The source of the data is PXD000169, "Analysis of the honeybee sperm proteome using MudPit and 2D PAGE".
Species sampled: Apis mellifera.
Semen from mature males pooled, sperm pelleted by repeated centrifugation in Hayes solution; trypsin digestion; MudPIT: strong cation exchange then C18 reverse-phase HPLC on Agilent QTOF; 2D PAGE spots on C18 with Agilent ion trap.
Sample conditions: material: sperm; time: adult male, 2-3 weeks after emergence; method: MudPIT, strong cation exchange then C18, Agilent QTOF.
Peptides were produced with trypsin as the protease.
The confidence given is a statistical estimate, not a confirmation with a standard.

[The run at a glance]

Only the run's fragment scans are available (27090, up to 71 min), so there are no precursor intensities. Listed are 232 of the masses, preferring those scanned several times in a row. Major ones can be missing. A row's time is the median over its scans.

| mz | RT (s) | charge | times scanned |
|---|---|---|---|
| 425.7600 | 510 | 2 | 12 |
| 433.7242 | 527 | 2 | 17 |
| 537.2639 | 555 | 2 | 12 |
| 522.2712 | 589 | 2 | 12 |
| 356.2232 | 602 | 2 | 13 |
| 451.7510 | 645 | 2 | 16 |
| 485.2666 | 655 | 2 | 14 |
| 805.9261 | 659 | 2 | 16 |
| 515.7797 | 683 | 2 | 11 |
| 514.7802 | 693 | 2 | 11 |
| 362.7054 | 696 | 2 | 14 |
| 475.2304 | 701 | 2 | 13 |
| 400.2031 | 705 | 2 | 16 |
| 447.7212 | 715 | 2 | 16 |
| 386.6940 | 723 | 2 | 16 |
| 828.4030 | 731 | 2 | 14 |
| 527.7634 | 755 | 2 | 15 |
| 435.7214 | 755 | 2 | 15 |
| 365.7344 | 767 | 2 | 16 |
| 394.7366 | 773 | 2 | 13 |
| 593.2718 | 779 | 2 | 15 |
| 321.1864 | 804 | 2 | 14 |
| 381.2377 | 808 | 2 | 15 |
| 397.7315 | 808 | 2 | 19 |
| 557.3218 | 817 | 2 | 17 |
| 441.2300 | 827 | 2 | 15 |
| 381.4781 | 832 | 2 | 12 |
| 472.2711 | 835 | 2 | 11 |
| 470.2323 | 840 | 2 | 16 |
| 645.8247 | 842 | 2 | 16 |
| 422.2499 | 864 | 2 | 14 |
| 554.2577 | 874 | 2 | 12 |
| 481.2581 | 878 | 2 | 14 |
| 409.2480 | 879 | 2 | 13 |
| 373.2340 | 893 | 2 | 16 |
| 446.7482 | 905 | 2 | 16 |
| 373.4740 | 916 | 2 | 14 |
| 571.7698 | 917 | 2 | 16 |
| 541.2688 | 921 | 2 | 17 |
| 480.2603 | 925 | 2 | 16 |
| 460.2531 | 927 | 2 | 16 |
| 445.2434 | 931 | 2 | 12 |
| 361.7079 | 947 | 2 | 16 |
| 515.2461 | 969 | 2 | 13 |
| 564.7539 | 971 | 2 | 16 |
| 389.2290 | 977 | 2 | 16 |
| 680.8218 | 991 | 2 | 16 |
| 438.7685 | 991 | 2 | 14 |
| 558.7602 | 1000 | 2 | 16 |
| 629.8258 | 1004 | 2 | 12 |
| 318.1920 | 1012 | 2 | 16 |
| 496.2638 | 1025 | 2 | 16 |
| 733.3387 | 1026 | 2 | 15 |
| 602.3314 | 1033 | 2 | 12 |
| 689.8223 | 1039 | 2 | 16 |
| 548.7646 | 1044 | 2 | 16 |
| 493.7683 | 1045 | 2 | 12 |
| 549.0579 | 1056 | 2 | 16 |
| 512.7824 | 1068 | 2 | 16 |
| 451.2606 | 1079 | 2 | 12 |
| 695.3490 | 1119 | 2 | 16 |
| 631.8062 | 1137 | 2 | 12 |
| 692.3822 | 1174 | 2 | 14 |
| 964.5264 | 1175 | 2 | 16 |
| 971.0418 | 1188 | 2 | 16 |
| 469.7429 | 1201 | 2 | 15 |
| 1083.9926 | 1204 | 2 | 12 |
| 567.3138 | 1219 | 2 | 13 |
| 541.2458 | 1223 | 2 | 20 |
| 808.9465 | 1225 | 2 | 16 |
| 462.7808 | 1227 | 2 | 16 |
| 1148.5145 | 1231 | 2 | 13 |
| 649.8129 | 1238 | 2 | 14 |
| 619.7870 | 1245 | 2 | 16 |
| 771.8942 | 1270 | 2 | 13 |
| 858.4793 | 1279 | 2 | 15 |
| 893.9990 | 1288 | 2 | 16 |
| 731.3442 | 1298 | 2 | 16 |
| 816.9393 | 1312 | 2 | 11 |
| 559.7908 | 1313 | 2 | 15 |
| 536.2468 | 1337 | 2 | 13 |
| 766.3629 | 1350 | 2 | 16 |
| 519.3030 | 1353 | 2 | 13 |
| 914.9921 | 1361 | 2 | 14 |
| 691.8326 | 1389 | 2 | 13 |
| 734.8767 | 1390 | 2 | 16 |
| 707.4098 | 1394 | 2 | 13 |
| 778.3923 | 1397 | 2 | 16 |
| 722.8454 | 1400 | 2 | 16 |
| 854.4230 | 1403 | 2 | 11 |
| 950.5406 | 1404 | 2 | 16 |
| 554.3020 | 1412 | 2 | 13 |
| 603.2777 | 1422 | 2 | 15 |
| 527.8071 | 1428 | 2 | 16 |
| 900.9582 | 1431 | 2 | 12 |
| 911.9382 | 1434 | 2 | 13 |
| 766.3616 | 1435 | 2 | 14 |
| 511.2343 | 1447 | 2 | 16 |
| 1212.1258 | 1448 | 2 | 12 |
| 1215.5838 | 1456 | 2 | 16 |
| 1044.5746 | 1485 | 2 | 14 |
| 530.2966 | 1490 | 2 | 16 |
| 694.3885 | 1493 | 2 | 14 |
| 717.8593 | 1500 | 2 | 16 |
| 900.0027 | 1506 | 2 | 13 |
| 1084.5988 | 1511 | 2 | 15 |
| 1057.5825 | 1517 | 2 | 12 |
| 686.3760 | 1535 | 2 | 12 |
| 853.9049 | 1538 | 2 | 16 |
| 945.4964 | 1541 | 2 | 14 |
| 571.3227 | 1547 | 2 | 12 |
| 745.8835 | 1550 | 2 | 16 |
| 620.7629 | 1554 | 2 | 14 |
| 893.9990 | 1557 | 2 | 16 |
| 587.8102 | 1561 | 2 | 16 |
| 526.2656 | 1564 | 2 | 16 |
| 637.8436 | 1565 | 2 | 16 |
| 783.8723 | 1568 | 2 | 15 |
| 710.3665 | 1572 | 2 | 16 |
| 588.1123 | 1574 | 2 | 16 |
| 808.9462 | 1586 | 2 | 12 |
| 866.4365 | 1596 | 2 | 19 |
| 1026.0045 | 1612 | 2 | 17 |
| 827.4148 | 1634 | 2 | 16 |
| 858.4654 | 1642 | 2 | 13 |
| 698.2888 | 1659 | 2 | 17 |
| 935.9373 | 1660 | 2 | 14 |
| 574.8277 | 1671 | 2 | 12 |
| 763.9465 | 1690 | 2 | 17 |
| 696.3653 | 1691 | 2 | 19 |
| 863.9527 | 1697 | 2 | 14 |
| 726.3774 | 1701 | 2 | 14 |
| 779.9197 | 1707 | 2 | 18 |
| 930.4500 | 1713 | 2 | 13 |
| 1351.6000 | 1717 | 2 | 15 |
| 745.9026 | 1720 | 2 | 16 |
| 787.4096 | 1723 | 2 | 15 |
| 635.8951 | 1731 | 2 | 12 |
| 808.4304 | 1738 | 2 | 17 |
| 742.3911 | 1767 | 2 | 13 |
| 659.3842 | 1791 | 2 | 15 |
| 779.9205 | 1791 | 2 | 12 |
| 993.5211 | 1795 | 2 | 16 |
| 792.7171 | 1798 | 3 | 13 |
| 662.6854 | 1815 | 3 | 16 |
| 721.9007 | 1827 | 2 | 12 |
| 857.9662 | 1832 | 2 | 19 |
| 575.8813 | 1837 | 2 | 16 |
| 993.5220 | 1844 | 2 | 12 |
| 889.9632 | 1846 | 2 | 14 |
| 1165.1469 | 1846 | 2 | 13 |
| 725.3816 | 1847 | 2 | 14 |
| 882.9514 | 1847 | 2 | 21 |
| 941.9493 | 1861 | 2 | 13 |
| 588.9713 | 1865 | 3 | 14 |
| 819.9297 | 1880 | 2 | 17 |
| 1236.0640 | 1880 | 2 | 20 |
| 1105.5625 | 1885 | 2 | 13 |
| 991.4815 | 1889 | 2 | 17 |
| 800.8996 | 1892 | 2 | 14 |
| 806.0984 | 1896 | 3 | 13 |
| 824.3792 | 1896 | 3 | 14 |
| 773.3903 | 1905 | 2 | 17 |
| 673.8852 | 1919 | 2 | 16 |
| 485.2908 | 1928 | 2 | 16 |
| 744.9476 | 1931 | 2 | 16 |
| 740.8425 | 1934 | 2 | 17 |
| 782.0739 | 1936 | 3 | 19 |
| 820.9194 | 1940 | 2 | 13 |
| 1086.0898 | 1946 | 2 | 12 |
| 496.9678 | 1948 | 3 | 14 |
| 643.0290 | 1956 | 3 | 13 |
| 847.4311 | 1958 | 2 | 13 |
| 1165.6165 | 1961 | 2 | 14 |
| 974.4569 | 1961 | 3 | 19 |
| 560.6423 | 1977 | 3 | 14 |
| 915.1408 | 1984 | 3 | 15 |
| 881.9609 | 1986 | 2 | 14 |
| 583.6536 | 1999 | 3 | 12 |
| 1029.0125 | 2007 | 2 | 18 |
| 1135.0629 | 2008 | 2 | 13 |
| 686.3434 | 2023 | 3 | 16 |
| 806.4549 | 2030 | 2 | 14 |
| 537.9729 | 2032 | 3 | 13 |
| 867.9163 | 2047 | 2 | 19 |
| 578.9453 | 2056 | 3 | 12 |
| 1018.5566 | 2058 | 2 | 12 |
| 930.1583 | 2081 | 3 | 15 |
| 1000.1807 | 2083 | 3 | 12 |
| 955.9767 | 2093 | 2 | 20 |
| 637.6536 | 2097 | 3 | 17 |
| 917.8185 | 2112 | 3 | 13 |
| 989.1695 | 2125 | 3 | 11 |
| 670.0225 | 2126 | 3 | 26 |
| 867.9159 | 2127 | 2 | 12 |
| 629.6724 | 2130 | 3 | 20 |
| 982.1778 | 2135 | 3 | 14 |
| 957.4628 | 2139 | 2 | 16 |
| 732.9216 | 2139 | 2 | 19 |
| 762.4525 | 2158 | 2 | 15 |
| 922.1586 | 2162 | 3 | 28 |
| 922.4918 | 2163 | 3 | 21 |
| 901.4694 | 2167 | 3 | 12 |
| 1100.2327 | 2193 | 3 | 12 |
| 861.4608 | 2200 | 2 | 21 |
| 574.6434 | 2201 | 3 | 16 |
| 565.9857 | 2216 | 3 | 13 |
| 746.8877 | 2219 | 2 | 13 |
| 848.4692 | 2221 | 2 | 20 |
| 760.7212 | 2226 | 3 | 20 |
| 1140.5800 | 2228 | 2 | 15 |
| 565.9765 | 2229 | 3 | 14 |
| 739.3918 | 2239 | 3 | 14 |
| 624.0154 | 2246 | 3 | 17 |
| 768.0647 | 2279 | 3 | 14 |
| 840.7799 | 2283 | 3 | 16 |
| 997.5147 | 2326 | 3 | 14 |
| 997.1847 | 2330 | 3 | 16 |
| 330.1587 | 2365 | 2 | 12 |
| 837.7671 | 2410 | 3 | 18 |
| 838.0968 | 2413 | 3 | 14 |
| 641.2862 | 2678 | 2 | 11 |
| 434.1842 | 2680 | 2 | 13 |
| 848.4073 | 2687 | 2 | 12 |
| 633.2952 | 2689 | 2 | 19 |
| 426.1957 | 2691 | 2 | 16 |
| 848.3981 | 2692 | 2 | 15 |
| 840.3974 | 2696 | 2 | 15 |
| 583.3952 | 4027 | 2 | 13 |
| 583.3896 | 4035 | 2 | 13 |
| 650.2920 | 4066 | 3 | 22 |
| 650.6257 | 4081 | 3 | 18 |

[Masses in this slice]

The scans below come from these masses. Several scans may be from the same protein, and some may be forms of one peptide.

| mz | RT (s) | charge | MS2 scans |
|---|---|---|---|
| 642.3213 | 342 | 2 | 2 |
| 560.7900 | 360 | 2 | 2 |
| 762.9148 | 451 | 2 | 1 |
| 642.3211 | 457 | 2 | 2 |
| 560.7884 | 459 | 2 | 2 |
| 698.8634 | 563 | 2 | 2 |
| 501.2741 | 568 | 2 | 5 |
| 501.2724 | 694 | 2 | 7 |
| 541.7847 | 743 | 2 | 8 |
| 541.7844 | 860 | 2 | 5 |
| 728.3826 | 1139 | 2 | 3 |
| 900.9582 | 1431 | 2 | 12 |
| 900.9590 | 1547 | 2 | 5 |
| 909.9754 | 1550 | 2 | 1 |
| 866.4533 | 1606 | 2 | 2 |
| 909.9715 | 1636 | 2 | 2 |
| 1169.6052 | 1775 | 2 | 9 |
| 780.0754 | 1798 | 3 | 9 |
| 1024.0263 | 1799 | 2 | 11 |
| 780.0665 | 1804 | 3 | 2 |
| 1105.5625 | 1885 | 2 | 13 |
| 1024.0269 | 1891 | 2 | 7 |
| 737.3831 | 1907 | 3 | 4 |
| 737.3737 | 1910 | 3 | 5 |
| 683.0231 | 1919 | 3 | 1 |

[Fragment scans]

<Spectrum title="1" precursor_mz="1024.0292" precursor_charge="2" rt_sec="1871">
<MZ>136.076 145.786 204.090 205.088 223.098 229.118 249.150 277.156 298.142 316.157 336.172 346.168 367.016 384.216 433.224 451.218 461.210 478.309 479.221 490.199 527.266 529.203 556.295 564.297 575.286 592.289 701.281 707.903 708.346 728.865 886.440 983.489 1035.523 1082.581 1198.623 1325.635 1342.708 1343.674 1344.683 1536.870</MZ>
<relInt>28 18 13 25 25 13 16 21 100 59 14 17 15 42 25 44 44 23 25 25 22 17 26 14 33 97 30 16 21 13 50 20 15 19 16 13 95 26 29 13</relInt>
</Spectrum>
Fragment matches: 1082.581: y10+, 1342.708: y12+ +PY, 229.118: b2+ +DL, 316.157: b3+ +S, 479.221: b4+ +Y, 592.289: b5+ +L, 1325.635: y12-NH3+, 298.142: b3-H2O+, 461.210: b4-H2O+, 277.156: int YL, 136.076: Imm-Y
Potential peptides:
  DLSYLIPYNGNVAAVFYK [0.90]

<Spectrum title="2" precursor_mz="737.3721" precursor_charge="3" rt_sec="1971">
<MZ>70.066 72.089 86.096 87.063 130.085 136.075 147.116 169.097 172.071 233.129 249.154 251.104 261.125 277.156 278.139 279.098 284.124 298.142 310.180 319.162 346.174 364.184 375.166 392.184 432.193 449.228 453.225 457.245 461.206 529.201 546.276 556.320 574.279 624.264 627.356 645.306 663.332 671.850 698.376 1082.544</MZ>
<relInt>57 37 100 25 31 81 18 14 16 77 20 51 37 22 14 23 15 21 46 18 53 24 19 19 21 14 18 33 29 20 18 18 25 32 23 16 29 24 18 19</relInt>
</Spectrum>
Fragment matches: 147.116: y1+ +K, 310.180: y2+ +Y, 457.245: y3+ +F, 556.320: y4+ +V, 627.356: y5+ +A, 698.376: y6+ +A, 1082.544: y10+, 671.850: y12++ +PY, 279.098: b2+ +YD, 392.184: b3+ +L, 130.085: y1-NH3+, 663.332: y12-NH3++, 461.206: b4-H2O+, 624.264: b5-H2O+, 251.104: a2+, 364.184: a3+, 172.071: int NG, 233.129: int PY-CO, 261.125: int PY, 277.156: int YL, 375.166: int PYN, 432.193: int PYNG, 645.306: int PYNGNV, 70.066: Imm-P, 86.096: Imm-L/I, 136.075: Imm-Y
Potential peptides:
  YDLSYLIPYNGNVAAVFYK [0.99]

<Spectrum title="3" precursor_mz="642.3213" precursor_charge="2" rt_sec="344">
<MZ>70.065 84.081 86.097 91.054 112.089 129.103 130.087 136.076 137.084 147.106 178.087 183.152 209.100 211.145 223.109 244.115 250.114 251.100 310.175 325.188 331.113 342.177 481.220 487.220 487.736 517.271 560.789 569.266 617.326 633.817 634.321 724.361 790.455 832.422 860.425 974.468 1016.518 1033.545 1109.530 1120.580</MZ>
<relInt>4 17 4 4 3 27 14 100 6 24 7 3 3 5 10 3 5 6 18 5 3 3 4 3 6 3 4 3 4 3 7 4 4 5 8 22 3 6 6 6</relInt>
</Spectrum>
Fragment matches: 310.175: y2+ +YK, 790.455: y6+, 1033.545: y8+ +NE, 517.271: y8++, 1120.580: y9+ +S, 560.789: y9++, 251.100: b2+ +YS, 860.425: b7+, 974.468: b8+ +N, 487.736: b8++, 569.266: b9++ +Y, 129.103: y1-H2O+, 130.087: y1-NH3+, 617.326: y5-NH3+, 1016.518: y8-NH3+, 223.109: a2+, 832.422: a7+, 183.152: int PL-CO, 211.145: int PL, 325.188: int PLN, 487.220: int SNER, 70.065: Imm-P, 84.081: Imm-K-NH3, 86.097: Imm-L/I, 112.089: Imm-R-NH3, 136.076: Imm-Y
Potential peptides:
  YSNERPLNYK [0.99]

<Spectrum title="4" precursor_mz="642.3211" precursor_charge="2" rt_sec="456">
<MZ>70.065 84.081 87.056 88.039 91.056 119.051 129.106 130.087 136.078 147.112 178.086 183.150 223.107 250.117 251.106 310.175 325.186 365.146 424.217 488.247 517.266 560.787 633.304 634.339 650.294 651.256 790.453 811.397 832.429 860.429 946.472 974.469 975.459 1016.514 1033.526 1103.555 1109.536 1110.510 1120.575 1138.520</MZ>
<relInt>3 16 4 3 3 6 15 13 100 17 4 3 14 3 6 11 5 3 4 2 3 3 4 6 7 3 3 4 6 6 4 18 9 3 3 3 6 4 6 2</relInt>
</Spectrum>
Same precursor as scan 3, but 2 min later. Recurring here: that scan's b7+, b8+, y2+, y6+, y8+, y8++, y9+ and y9++.
Fragment matches: 147.112: y1+ +K, 310.175: y2+ +Y, 424.217: y3+ +N, 634.339: y5+ +PL, 790.453: y6+ +R, 1033.526: y8+ +NE, 517.266: y8++, 1120.575: y9+ +S, 560.787: y9++, 251.106: b2+ +YS, 365.146: b3+ +N, 650.294: b5+ +ER, 860.429: b7+ +PL, 974.469: b8+ +N, 130.087: y1-NH3+, 1016.514: y8-NH3+, 1103.555: y9-NH3+, 223.107: a2+, 832.429: a7+, 946.472: a8+, 633.304: p-H2O++, 325.186: int PLN, 488.247: int PLNY, 70.065: Imm-P, 84.081: Imm-K-NH3, 87.056: Imm-N, 136.078: Imm-Y, 975.459: b8+ M+1
Potential peptides:
  YSNERPLNYK [0.99]

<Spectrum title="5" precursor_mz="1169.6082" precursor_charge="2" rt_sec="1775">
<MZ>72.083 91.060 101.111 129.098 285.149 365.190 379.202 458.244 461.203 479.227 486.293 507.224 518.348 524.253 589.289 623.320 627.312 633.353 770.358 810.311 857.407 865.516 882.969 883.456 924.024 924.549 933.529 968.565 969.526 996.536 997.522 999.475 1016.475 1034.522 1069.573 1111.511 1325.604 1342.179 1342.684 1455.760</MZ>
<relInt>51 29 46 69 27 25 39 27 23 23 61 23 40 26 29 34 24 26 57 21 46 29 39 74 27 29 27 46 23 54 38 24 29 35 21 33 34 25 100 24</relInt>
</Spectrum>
Fragment matches: 623.320: y11++, 1342.684: y12+ +P, 1455.760: y13+ +I, 770.358: b6+, 883.456: b7+ +L, 996.536: b8+ +I, 589.289: b5-H2O+, 882.969: b16-H2O++, 379.202: a3+, 72.083: Imm-V
Potential peptides:
  KYDLSYLIPYNGNVAAVFYK [0.60]

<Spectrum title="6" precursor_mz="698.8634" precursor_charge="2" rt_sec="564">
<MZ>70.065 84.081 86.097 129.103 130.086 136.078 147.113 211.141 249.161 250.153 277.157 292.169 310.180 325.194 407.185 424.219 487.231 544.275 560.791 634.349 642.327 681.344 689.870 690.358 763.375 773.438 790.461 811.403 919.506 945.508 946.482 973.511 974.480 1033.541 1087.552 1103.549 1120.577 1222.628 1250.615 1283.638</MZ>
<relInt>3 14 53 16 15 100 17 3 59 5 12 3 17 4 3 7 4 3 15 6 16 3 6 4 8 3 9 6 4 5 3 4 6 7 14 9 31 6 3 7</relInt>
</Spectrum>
Relative to scan 3, this peptide measures about 113.08 Da heavier. Shared peaks include scan 3's y2+, y6+, y8+, y9+ and y9++. Moved by the same mass, divided by the ion's charge: scan 3's b7+ to 973.511 (b8+ here), b8+ to 1087.552 (b9+ here), b8++ to 544.275 (b9++ here).
Fragment matches: 147.113: y1+ +K, 310.180: y2+ +Y, 424.219: y3+ +N, 634.349: y5+ +PL, 790.461: y6+ +R, 919.506: y7+ +E, 1033.541: y8+ +N, 1120.577: y9+ +S, 560.791: y9++, 1283.638: y10+ +Y, 642.327: y10++, 277.157: b2+ +LY, 763.375: b6+, 973.511: b8+ +PL, 1087.552: b9+ +N, 544.275: b9++, 1250.615: b10+ +Y, 129.103: y1-H2O+, 130.086: y1-NH3+, 292.169: y2-H2O+, 773.438: y6-NH3+, 1103.549: y9-NH3+, 249.161: a2+, 945.508: a8+, 1222.628: a10+, 689.870: p-H2O++, 690.358: p-NH3++, 211.141: int PL, 487.231: int SNER, 70.065: Imm-P, 84.081: Imm-K-NH3, 86.097: Imm-L/I, 136.078: Imm-Y
Potential peptides:
  LYSNERPLNYK [0.99]

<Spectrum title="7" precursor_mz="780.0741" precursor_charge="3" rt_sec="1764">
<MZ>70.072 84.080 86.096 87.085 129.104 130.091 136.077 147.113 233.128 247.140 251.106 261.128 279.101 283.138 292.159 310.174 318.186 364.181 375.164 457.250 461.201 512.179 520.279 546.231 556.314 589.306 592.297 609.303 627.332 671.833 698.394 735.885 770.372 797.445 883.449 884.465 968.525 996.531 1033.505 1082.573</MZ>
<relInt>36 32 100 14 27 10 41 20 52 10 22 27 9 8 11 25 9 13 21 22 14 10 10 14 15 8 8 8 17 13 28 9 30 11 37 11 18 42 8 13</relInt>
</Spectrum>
Against scan 2, this peptide measures about 128.11 Da heavier. The peaks in common include that scan's y1+, y2+, y3+ and y4+. Moved by the same mass: scan 2's b3+ to 520.279 (b4+ here).
Fragment matches: 147.113: y1+ +K, 310.174: y2+ +Y, 457.250: y3+ +F, 556.314: y4+ +V, 627.332: y5+ +A, 698.394: y6+ +A, 797.445: y7+ +V, 968.525: y9+ +GN, 1082.573: y10+ +N, 671.833: y12++ +PY, 292.159: b2+ +KY, 520.279: b4+ +DL, 770.372: b6+ +SY, 883.449: b7+ +L, 996.531: b8+ +I, 129.104: y1-H2O+, 130.091: y1-NH3+, 589.306: b5-H2O+, 233.128: int PY-CO, 247.140: int VF, 251.106: int SY, 261.128: int PY, 279.101: int YD, 318.186: int AVF, 364.181: int LSY, 375.164: int PYN, 546.231: int PYNGN, 84.080: Imm-K-NH3, 86.096: Imm-L/I, 136.077: Imm-Y, 884.465: b7+ M+1
Potential peptides:
  KYDLSYLIPYNGNVAAVFYK [0.99]

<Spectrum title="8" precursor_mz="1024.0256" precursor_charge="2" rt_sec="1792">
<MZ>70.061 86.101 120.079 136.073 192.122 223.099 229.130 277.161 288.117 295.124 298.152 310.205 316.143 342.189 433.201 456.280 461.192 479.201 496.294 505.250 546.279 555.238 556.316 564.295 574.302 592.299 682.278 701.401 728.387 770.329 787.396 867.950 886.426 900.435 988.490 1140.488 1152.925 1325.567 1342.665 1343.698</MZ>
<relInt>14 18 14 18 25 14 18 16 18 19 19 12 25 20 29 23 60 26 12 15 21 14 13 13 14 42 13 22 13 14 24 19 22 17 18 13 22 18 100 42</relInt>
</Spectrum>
Compared with scan 7, this peptide measures about 291.16 Da lighter. The peaks in common include scan 7's y4+. Moved by the same mass: scan 7's b6+ to 479.201 (b4+ here), b7+ to 592.299 (b5+ here).
Fragment matches: 556.316: y4+, 1342.665: y12+, 728.387: y13++ +I, 316.143: b3+ +DLS, 479.201: b4+ +Y, 592.299: b5+ +L, 461.192: b4-H2O+, 574.302: b5-H2O+, 564.295: a5+, 120.079: Imm-F, 136.073: Imm-Y
Potential peptides:
  DLSYLIPYNGNVAAVFYK [0.85]

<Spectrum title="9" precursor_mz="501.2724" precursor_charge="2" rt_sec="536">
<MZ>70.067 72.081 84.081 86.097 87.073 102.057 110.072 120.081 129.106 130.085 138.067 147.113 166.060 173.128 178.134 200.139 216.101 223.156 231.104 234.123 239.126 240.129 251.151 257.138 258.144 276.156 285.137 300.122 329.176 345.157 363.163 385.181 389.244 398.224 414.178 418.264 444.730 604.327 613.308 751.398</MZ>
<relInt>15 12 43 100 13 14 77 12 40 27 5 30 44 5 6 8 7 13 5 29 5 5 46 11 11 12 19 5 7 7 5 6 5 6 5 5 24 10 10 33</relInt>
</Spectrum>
Fragment matches: 147.113: y1+ +K, 276.156: y2+ +E, 389.244: y3+ +L, 604.327: y5+ +TN, 751.398: y6+ +F, 444.730: y7++ +H, 251.151: b2+ +IH, 398.224: b3+ +F, 613.308: b5+ +TN, 129.106: y1-H2O+, 130.085: y1-NH3+, 258.144: y2-H2O+, 223.156: a2+, 216.101: int TN, 257.138: int HF-CO, 285.137: int HF, 345.157: int FTN-H2O, 363.163: int FTN, 84.081: Imm-K-NH3, 86.097: Imm-L/I, 102.057: Imm-E, 110.072: Imm-H, 120.081: Imm-F
Potential peptides:
  IHFTNLEK [0.99]

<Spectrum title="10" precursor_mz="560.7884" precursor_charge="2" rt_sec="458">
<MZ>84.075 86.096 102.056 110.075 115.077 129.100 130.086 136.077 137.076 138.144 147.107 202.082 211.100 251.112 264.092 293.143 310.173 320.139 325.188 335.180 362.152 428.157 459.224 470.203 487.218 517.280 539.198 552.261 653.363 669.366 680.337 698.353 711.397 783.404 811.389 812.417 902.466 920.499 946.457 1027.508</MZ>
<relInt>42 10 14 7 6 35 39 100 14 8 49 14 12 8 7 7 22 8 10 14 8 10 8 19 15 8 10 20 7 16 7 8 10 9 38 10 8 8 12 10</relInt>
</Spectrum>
Compared with scan 4, this peptide measures about 163.07 Da lighter. Recurring here: scan 4's y1+ and y2+. Shifted by that mass: that scan's b3+ to 202.082 (b2+ here), b5+ to 487.218 (b4+ here), b8+ to 811.389 (b7+ here).
Fragment matches: 147.107: y1+ +K, 310.173: y2+ +Y, 517.280: y8++, 202.082: b2+ +SN, 487.218: b4+ +ER, 811.389: b7+ +PLN, 129.100: y1-H2O+, 130.086: y1-NH3+, 293.143: y2-NH3+, 902.466: y7-NH3+, 470.203: b4-NH3+, 680.337: b6-NH3+, 459.224: a4+, 783.404: a7+, 552.261: p-NH3++, 325.188: int PLN, 86.096: Imm-L/I, 102.056: Imm-E, 136.077: Imm-Y
Potential peptides:
  SNERPLNYK [0.99]

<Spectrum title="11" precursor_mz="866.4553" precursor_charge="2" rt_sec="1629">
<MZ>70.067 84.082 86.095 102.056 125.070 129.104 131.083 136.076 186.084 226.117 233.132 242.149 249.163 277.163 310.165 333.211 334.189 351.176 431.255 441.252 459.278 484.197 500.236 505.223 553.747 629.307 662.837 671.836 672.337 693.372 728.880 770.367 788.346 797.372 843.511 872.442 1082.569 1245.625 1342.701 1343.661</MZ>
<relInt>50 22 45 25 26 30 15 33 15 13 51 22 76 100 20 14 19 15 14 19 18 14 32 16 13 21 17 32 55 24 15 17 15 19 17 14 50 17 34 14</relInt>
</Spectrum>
Against scan 7, the neutral mass is about 606.30 Da lighter. Shared peaks include that scan's y2+, y10+ and y12++.
Fragment matches: 310.165: y2+ +YK, 1082.569: y10+, 1245.625: y11+ +Y, 1342.701: y12+ +P, 671.836: y12++, 277.163: b2+ +YL, 129.104: y1-H2O+, 249.163: a2+, 242.149: int VAA, 70.067: Imm-P, 84.082: Imm-K-NH3, 86.095: Imm-L/I, 136.076: Imm-Y
Potential peptides:
  YLIPYNGNVAAVFYK [0.85]

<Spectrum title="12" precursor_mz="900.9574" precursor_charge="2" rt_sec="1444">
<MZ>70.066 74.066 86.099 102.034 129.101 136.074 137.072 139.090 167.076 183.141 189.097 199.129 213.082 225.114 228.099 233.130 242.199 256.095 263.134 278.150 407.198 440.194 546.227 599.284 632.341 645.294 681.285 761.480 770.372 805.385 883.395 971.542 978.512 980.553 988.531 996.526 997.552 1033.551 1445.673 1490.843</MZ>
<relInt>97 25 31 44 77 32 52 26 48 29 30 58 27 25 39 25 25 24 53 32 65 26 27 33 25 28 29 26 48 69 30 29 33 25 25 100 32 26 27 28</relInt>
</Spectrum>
Fragment matches: 805.385: y8+, 407.198: b3+ +KYD, 770.372: b6+ +LSY, 996.526: b8+ +LI, 978.512: b8-H2O+, 546.227: int PYNGN, 645.294: int PYNGNV, 70.066: Imm-P, 86.099: Imm-L/I, 136.074: Imm-Y
Potential peptides:
  KYDLSYLIPYNGNVAA [0.60]

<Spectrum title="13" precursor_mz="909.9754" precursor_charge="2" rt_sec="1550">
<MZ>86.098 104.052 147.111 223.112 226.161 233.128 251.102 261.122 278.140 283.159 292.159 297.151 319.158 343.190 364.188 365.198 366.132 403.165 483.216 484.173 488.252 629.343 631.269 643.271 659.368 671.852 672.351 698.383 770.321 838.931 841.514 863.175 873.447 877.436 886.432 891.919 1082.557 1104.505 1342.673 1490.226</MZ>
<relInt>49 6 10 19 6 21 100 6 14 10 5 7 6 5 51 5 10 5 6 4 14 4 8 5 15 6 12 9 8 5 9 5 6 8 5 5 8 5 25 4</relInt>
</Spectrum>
Relative to scan 2, this peptide measures about 391.16 Da lighter. The peaks in common include that scan's y1+, y6+ and y10+.
Fragment matches: 147.111: y1+ +K, 698.383: y6+, 1082.557: y10+, 1342.673: y12+ +PY, 251.102: b2+ +SY, 364.188: b3+ +L, 292.159: y2-H2O+, 233.128: int PY-CO, 261.122: int PY, 488.252: int IPYN, 86.098: Imm-L/I, 365.198: b3+ M+1
Potential peptides:
  SYLIPYNGNVAAVFYK [0.90]

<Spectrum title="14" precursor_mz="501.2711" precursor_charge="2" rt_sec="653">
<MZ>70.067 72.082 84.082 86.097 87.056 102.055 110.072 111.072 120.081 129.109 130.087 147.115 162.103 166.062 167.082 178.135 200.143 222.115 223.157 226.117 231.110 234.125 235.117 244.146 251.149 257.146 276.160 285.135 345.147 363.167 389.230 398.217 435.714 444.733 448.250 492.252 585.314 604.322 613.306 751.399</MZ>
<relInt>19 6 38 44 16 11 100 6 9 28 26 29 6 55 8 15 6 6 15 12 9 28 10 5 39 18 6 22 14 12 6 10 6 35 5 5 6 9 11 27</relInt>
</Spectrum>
The same precursor as scan 9, but 2 min later. The peaks in common include that scan's b2+, b3+, b5+, y1+, y2+, y5+, y6+ and y7++.
Fragment matches: 147.115: y1+ +K, 276.160: y2+ +E, 389.230: y3+ +L, 604.322: y5+ +TN, 751.399: y6+ +F, 444.733: y7++ +H, 251.149: b2+ +IH, 398.217: b3+ +F, 613.306: b5+ +TN, 130.087: y1-NH3+, 435.714: y7-H2O++, 223.157: a2+, 585.314: a5+, 285.135: int HF, 363.167: int FTN, 84.082: Imm-K-NH3, 86.097: Imm-L/I, 87.056: Imm-N, 102.055: Imm-E, 110.072: Imm-H, 120.081: Imm-F
Potential peptides:
  IHFTNLEK [0.99]

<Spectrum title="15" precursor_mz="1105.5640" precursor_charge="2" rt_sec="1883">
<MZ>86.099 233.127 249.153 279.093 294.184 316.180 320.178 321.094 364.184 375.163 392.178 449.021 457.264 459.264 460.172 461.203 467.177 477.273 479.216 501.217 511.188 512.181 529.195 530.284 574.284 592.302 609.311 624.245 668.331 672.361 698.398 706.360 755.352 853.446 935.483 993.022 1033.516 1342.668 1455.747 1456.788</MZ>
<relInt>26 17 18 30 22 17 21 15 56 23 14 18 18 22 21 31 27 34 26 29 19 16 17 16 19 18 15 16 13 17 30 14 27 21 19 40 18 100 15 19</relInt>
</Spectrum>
Compared with scan 1, this peptide measures about 163.07 Da heavier. Moved by the same mass: scan 1's b2+ to 392.178 (b3+ here), b3+ to 479.216 (b4+ here), b5+ to 755.352 (b6+ here).
Fragment matches: 698.398: y6+, 1342.668: y12+, 1455.747: y13+ +I, 279.093: b2+ +YD, 392.178: b3+ +L, 479.216: b4+ +S, 755.352: b6+ +YL, 461.203: b4-H2O+, 364.184: a3+, 375.163: int PYN, 477.273: int LSYL
Potential peptides:
  YDLSYLIPYNGNVAAVFYK [0.90]

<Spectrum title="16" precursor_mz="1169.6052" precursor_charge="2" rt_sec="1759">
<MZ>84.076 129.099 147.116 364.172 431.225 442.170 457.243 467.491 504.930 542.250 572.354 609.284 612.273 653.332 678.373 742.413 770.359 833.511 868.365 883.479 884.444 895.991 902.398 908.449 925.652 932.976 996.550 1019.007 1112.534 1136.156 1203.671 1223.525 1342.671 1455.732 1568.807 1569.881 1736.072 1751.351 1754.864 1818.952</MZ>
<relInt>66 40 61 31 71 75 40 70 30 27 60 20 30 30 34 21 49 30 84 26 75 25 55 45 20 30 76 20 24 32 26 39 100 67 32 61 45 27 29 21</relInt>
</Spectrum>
The same neutral mass as scan 7, at another charge and at about the same time. Recurring here: scan 7's b6+, b8+, y1+ and y3+.
Fragment matches: 147.116: y1+ +K, 457.243: y3+ +FY, 1342.671: y12+, 1455.732: y13+ +I, 1568.807: y14+ +L, 1818.952: y16+ +SY, 770.359: b6+, 883.479: b7+ +L, 996.550: b8+ +I, 129.099: y1-H2O+, 932.976: b17-NH3++
Potential peptides:
  KYDLSYLIPYNGNVAAVFYK [0.90]

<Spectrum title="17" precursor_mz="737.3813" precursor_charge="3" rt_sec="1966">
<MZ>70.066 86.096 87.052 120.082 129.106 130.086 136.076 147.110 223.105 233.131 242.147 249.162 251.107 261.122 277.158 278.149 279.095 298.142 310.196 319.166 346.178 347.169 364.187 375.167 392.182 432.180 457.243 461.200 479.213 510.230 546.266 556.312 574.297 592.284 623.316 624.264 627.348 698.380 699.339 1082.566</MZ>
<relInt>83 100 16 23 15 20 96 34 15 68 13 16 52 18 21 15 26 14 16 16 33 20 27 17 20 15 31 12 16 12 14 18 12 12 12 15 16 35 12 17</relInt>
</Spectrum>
Same neutral mass as scan 15, in a different charge state. The peaks in common include scan 15's b2+, b3+ and b4+.
Fragment matches: 147.110: y1+ +K, 457.243: y3+ +FY, 556.312: y4+ +V, 627.348: y5+ +A, 698.380: y6+ +A, 1082.566: y10+, 623.316: y11++ +Y, 279.095: b2+ +YD, 392.182: b3+ +L, 479.213: b4+ +S, 130.086: y1-NH3+, 461.200: b4-H2O+, 624.264: b5-H2O+, 251.107: a2+, 364.187: a3+, 233.131: int PY-CO, 242.147: int VAA, 249.162: int YL-CO, 261.122: int PY, 277.158: int YL, 375.167: int PYN, 432.180: int PYNG, 70.066: Imm-P, 86.096: Imm-L/I, 87.052: Imm-N, 120.082: Imm-F, 136.076: Imm-Y
Potential peptides:
  YDLSYLIPYNGNVAAVFYK [0.90]

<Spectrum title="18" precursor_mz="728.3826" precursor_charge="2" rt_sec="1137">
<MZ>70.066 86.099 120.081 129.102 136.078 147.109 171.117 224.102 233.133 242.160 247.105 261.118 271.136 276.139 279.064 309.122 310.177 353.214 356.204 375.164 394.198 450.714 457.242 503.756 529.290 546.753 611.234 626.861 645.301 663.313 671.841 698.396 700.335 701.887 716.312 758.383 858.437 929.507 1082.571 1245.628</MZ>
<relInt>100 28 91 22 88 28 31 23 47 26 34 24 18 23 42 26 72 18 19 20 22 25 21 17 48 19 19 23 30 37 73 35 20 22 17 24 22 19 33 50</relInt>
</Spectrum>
Compared with scan 11, the neutral mass is about 276.15 Da lighter. Shared peaks include scan 11's y10+, y11+ and y12++.
Fragment matches: 147.109: y1+ +K, 310.177: y2+ +Y, 457.242: y3+ +F, 698.396: y6+ +AAV, 1082.571: y10+, 1245.628: y11+ +Y, 671.841: y12++ +P, 758.383: b7+, 129.102: y1-H2O+, 663.313: y12-NH3++, 356.204: b3-H2O+, 261.118: int PY, 271.136: int GNV, 375.164: int PYN, 645.301: int PYNGNV, 70.066: Imm-P, 86.099: Imm-L/I, 120.081: Imm-F, 136.078: Imm-Y
Potential peptides:
  IPYNGNVAAVFYK [0.99]

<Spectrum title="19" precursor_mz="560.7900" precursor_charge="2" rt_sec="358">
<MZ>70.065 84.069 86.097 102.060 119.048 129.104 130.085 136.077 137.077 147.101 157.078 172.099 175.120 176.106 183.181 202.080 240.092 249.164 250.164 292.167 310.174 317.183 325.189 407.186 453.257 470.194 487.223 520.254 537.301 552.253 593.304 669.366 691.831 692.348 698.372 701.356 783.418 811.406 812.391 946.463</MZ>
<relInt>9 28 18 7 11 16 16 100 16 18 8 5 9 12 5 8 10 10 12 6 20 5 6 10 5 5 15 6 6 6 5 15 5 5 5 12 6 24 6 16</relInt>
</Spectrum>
Same precursor as scan 10, but 2 min earlier. Shared peaks include scan 10's b2+, b4+, b7+ and y2+.
Fragment matches: 310.174: y2+ +YK, 537.301: y4+ +LN, 202.080: b2+ +SN, 487.223: b4+ +ER, 811.406: b7+ +PLN, 129.104: y1-H2O+, 130.085: y1-NH3+, 292.167: y2-H2O+, 407.186: y3-NH3+, 470.194: b4-NH3+, 325.189: int PLN, 70.065: Imm-P, 86.097: Imm-L/I, 136.077: Imm-Y, 137.077: Imm-Y M+1
Potential peptides:
  SNERPLNYK [0.99]

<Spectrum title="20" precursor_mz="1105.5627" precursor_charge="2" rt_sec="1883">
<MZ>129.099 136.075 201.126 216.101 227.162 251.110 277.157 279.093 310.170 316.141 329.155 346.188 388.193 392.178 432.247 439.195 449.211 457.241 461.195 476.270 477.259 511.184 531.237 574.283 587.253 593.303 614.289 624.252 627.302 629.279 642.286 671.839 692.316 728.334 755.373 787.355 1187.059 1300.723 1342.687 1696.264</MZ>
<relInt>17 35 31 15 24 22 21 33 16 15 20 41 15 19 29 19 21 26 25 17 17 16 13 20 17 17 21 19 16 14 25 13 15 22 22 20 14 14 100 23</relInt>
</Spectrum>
Same precursor as scan 15 and at about the same time. Shared peaks include scan 15's b2+, b3+ and y12+.
Fragment matches: 310.170: y2+ +YK, 457.241: y3+ +F, 1342.687: y12+, 671.839: y12++, 279.093: b2+ +YD, 392.178: b3+ +L, 642.286: b5+ +SY, 755.373: b6+ +L, 129.099: y1-H2O+, 461.195: b4-H2O+, 624.252: b5-H2O+, 251.110: a2+, 136.075: Imm-Y
Potential peptides:
  YDLSYLIPYNGNVAAVFYK [0.90]

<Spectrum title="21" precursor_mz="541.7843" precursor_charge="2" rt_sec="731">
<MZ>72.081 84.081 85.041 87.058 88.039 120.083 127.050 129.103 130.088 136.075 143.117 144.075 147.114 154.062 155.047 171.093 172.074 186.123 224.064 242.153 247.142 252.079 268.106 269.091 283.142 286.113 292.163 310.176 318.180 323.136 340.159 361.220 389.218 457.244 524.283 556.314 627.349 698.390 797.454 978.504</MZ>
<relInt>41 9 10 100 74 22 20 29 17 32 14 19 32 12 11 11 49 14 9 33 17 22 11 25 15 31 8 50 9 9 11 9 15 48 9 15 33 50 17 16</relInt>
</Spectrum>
Against scan 18, this peptide measures about 373.20 Da lighter. Shared peaks include that scan's y1+, y2+, y3+ and y6+.
Fragment matches: 147.114: y1+ +K, 310.176: y2+ +Y, 457.244: y3+ +F, 556.314: y4+ +V, 627.349: y5+ +A, 698.390: y6+ +A, 797.454: y7+ +V, 172.074: b2+ +NG, 286.113: b3+ +N, 129.103: y1-H2O+, 130.088: y1-NH3+, 292.163: y2-H2O+, 154.062: b2-H2O+, 155.047: b2-NH3+, 268.106: b3-H2O+, 269.091: b3-NH3+, 87.058: a1+, 144.075: a2+, 242.153: int VAA, 247.142: int VF, 318.180: int AVF, 389.218: int AAVF, 72.081: Imm-V, 84.081: Imm-K-NH3, 120.083: Imm-F, 136.075: Imm-Y
Potential peptides:
  NGNVAAVFYK [0.99]

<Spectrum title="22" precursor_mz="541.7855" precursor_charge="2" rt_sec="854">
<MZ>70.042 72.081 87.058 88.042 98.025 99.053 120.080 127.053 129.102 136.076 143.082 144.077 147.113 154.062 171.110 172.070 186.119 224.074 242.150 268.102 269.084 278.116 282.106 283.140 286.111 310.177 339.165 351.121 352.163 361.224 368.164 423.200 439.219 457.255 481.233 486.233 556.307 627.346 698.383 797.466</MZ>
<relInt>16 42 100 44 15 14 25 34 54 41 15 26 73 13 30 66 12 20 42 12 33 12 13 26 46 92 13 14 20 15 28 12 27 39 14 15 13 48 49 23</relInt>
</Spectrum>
Same precursor as scan 21, but 2 min later. Recurring here: scan 21's b3+, y1+, y2+, y3+, y4+, y5+, y6+ and y7+.
Fragment matches: 147.113: y1+ +K, 310.177: y2+ +Y, 457.255: y3+ +F, 556.307: y4+ +V, 627.346: y5+ +A, 698.383: y6+ +A, 797.466: y7+ +V, 172.070: b2+ +NG, 286.111: b3+ +N, 129.102: y1-H2O+, 154.062: b2-H2O+, 268.102: b3-H2O+, 269.084: b3-NH3+, 368.164: b4-NH3+, 87.058: a1+, 144.077: a2+, 143.082: int AA, 171.110: int VA, 242.150: int VAA, 72.081: Imm-V, 120.080: Imm-F, 136.076: Imm-Y
Potential peptides:
  NGNVAAVFYK [0.99]

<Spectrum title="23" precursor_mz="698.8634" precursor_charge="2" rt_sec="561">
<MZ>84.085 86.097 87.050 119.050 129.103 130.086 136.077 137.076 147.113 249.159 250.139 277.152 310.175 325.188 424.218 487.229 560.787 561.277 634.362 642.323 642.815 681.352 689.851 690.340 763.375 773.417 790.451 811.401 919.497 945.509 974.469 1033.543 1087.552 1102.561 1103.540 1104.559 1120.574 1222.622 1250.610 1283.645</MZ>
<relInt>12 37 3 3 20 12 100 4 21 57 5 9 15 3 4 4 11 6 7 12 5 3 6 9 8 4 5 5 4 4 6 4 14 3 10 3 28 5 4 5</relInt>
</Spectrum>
The same precursor as scan 6 and at about the same time. The peaks in common include scan 6's y5+, y6+, y7+, y8+, y9+, y9++, y10+ and y10++.
Fragment matches: 147.113: y1+ +K, 310.175: y2+ +Y, 424.218: y3+ +N, 634.362: y5+ +PL, 790.451: y6+ +R, 919.497: y7+ +E, 1033.543: y8+ +N, 1120.574: y9+ +S, 560.787: y9++, 1283.645: y10+ +Y, 642.323: y10++, 277.152: b2+ +LY, 763.375: b6+, 1087.552: b9+ +PLN, 1250.610: b10+ +Y, 129.103: y1-H2O+, 130.086: y1-NH3+, 773.417: y6-NH3+, 1102.561: y9-H2O+, 1103.540: y9-NH3+, 249.159: a2+, 1222.622: a10+, 689.851: p-H2O++, 690.340: p-NH3++, 325.188: int PLN, 487.229: int SNER, 86.097: Imm-L/I, 136.077: Imm-Y, 642.815: y10++ M+1, 1104.559: y9-NH3+ M+1
Potential peptides:
  LYSNERPLNYK [0.99]

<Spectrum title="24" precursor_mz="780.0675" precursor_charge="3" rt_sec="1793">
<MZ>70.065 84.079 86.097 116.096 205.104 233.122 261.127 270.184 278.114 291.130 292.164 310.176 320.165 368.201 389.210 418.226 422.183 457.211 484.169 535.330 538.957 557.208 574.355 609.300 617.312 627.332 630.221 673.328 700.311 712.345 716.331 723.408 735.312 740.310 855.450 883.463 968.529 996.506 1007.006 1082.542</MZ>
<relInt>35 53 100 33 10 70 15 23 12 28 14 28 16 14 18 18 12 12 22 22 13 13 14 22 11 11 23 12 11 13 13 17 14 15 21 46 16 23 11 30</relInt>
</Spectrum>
The same precursor as scan 7 and at about the same time. The peaks in common include scan 7's b2+, b7+, y2+, y5+ and y9+.
Fragment matches: 310.176: y2+ +YK, 627.332: y5+ +AVF, 968.529: y9+, 1082.542: y10+ +N, 292.164: b2+ +KY, 883.463: b7+, 996.506: b8+ +I, 855.450: a7+, 389.210: int AAVF, 70.065: Imm-P, 84.079: Imm-K-NH3, 86.097: Imm-L/I
Potential peptides:
  KYDLSYLIPYNGNVAAVFYK [0.90]

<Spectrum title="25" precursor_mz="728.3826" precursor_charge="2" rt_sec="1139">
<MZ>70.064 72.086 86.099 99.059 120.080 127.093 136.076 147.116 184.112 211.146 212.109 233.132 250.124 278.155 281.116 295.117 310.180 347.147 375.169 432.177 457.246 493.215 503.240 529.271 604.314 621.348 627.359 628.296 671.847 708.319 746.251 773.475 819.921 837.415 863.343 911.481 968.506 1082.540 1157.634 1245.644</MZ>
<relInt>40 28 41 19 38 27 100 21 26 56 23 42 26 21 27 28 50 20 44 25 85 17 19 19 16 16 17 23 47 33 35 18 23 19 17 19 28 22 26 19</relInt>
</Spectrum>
Same precursor as scan 18 and at about the same time. Shared peaks include scan 18's y2+, y3+, y11+ and y12++.
Fragment matches: 147.116: y1+ +K, 310.180: y2+ +Y, 457.246: y3+ +F, 627.359: y5+ +AV, 911.481: y8+ +NVA, 968.506: y9+ +G, 1082.540: y10+ +N, 1245.644: y11+ +Y, 671.847: y12++ +P, 211.146: b2+ +IP, 375.169: int PYN, 70.064: Imm-P, 86.099: Imm-L/I, 120.080: Imm-F, 136.076: Imm-Y
Potential peptides:
  IPYNGNVAAVFYK [0.99]

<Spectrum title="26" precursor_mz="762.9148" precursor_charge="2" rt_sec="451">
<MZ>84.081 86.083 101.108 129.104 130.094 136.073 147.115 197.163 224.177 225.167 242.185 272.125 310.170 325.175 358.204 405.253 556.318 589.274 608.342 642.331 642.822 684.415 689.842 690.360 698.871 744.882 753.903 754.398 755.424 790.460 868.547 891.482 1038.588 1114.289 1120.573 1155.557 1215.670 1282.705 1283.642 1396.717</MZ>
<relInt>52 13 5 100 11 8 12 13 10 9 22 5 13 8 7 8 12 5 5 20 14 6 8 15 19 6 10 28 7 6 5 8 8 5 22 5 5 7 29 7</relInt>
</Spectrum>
Compared with scan 6, this peptide measures about 128.10 Da heavier. Recurring here: that scan's y1+, y6+, y9+, y10+ and y10++. Shifted by that mass: that scan's b2+ to 405.253 (b3+ here), b6+ to 891.482 (b7+ here), b9+ to 1215.670 (b10+ here).
Fragment matches: 147.115: y1+ +K, 310.170: y2+ +Y, 790.460: y6+, 1120.573: y9+ +SNE, 1283.642: y10+ +Y, 642.331: y10++, 1396.717: y11+ +L, 698.871: y11++, 242.185: b2+ +KL, 405.253: b3+ +Y, 891.482: b7+, 1215.670: b10+ +PLN, 608.342: b10++, 689.842: b11++ +Y, 129.104: y1-H2O+, 690.360: y11-NH3++, 224.177: b2-H2O+, 225.167: b2-NH3+, 101.108: a1+, 753.903: p-H2O++, 754.398: p-NH3++, 84.081: Imm-K-NH3, 136.073: Imm-Y, 642.822: y10++ M+1
Potential peptides:
  KLYSNERPLNYK [0.99]

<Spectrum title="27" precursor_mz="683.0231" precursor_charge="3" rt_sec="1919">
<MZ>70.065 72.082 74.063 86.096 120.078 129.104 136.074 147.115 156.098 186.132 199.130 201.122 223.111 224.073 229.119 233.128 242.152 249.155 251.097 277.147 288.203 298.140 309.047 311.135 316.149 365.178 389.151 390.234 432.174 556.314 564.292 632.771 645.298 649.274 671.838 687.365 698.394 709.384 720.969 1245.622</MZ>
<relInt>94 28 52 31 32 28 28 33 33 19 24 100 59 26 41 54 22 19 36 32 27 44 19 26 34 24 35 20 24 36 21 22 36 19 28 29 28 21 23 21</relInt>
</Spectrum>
Compared with scan 2, the neutral mass is about 163.05 Da lighter. The peaks in common include that scan's y1+, y4+ and y12++.
Fragment matches: 147.115: y1+ +K, 74.063: y1++, 556.314: y4+ +VFY, 698.394: y6+ +AA, 1245.622: y11+, 671.838: y12++ +P, 229.119: b2+ +DL, 316.149: b3+ +S, 129.104: y1-H2O+, 298.140: b3-H2O+, 687.365: b6-H2O+, 201.122: a2+, 242.152: int VAA, 311.135: int FY, 390.234: int YLI, 645.298: int PYNGNV, 70.065: Imm-P, 72.082: Imm-V, 86.096: Imm-L/I, 120.078: Imm-F, 136.074: Imm-Y
Potential peptides:
  DLSYLIPYNGNVAAVFYK [0.90]

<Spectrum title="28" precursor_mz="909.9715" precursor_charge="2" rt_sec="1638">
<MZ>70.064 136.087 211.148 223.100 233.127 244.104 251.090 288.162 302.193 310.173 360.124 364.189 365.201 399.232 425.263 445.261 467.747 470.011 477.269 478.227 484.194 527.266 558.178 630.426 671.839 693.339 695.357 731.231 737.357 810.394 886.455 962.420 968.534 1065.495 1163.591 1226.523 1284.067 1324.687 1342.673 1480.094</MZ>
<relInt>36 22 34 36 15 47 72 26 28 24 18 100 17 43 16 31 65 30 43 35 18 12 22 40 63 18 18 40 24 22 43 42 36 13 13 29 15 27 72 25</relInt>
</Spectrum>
Against scan 11, the neutral mass is about 87.03 Da heavier. Shared peaks include scan 11's y2+, y12+ and y12++. Moved by the same mass: scan 11's b2+ to 364.189 (b3+ here).
Fragment matches: 310.173: y2+ +YK, 968.534: y9+, 1342.673: y12+ +PYN, 671.839: y12++, 364.189: b3+ +SYL, 477.269: b4+ +I, 223.100: a2+, 70.064: Imm-P
Potential peptides:
  SYLIPYNGNVAAVFYK [0.85]

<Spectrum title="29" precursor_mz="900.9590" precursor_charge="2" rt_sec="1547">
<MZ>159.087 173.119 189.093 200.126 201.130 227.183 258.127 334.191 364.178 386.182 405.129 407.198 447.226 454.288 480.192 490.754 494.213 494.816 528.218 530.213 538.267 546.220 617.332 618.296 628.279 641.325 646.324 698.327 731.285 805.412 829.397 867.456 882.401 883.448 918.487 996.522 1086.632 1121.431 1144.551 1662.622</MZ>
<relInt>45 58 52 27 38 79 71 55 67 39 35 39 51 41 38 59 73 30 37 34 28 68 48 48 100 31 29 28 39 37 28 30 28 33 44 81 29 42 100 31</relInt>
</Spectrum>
Fragment matches: 805.412: y8+, 918.487: y9+ +I, 407.198: b3+ +KYD, 883.448: b7+, 996.522: b8+ +I
Potential peptides:
  KYDLSYLIPYNGNVAA [0.60]

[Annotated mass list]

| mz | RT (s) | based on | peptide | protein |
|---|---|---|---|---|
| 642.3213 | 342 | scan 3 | YSNERPLNYK | Multiple inositol polyphosphate phosphatase 1 (A0A7M7G9X0) |
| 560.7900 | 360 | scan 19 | SNERPLNYK | Multiple inositol polyphosphate phosphatase 1 (A0A7M7G9X0) |
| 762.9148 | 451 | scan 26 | KLYSNERPLNYK | Multiple inositol polyphosphate phosphatase 1 (A0A7M7G9X0) |
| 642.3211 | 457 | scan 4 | YSNERPLNYK | Multiple inositol polyphosphate phosphatase 1 (A0A7M7G9X0) |
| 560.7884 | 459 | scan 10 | SNERPLNYK | Multiple inositol polyphosphate phosphatase 1 (A0A7M7G9X0) |
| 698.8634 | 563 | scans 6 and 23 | LYSNERPLNYK | Multiple inositol polyphosphate phosphatase 1 (A0A7M7G9X0) |
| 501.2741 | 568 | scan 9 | IHFTNLEK | Multiple inositol polyphosphate phosphatase 1 (A0A7M7G9X0) |
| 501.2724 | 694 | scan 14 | IHFTNLEK | Multiple inositol polyphosphate phosphatase 1 (A0A7M7G9X0) |
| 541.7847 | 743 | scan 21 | NGNVAAVFYK | Multiple inositol polyphosphate phosphatase 1 (A0A7M7G9X0) |
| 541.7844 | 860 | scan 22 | NGNVAAVFYK | Multiple inositol polyphosphate phosphatase 1 (A0A7M7G9X0) |
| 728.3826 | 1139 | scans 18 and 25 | IPYNGNVAAVFYK | Multiple inositol polyphosphate phosphatase 1 (A0A7M7G9X0) |
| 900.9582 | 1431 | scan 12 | KYDLSYLIPYNGNVAA (uncertain) | Multiple inositol polyphosphate phosphatase 1 (A0A7M7G9X0), if the peptide is right |
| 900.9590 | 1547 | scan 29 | KYDLSYLIPYNGNVAA (uncertain) | Multiple inositol polyphosphate phosphatase 1 (A0A7M7G9X0), if the peptide is right |
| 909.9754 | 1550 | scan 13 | SYLIPYNGNVAAVFYK | Multiple inositol polyphosphate phosphatase 1 (A0A7M7G9X0) |
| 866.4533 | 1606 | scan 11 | YLIPYNGNVAAVFYK | Multiple inositol polyphosphate phosphatase 1 (A0A7M7G9X0) |
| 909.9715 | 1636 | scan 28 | SYLIPYNGNVAAVFYK | Multiple inositol polyphosphate phosphatase 1 (A0A7M7G9X0) |
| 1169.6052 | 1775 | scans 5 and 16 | KYDLSYLIPYNGNVAAVFYK | Multiple inositol polyphosphate phosphatase 1 (A0A7M7G9X0) |
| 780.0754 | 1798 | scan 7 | KYDLSYLIPYNGNVAAVFYK | Multiple inositol polyphosphate phosphatase 1 (A0A7M7G9X0) |
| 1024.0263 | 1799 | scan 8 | DLSYLIPYNGNVAAVFYK | Multiple inositol polyphosphate phosphatase 1 (A0A7M7G9X0) |
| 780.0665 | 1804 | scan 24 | KYDLSYLIPYNGNVAAVFYK | Multiple inositol polyphosphate phosphatase 1 (A0A7M7G9X0) |
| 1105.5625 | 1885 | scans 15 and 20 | YDLSYLIPYNGNVAAVFYK | Multiple inositol polyphosphate phosphatase 1 (A0A7M7G9X0) |
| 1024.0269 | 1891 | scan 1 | DLSYLIPYNGNVAAVFYK | Multiple inositol polyphosphate phosphatase 1 (A0A7M7G9X0) |
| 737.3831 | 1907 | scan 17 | YDLSYLIPYNGNVAAVFYK | Multiple inositol polyphosphate phosphatase 1 (A0A7M7G9X0) |
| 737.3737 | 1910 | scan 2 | YDLSYLIPYNGNVAAVFYK | Multiple inositol polyphosphate phosphatase 1 (A0A7M7G9X0) |
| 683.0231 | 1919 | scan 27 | DLSYLIPYNGNVAAVFYK | Multiple inositol polyphosphate phosphatase 1 (A0A7M7G9X0) |

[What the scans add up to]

- Scans 1, 2, 3, 4, 6, 7, 8, 9, 10, 11, 13, 14, 15, 16, 17, 18, 19, 20, 21, 22, 23, 24, 25, 26, 27 and 28: 12 peptides of Multiple inositol polyphosphate phosphatase 1 (100578307, A0A7M7G9X0). These scans cover residues 322-329, 377-396 and 404-415 of its 446 residues. Scans 5, 12 and 29 may belong here too.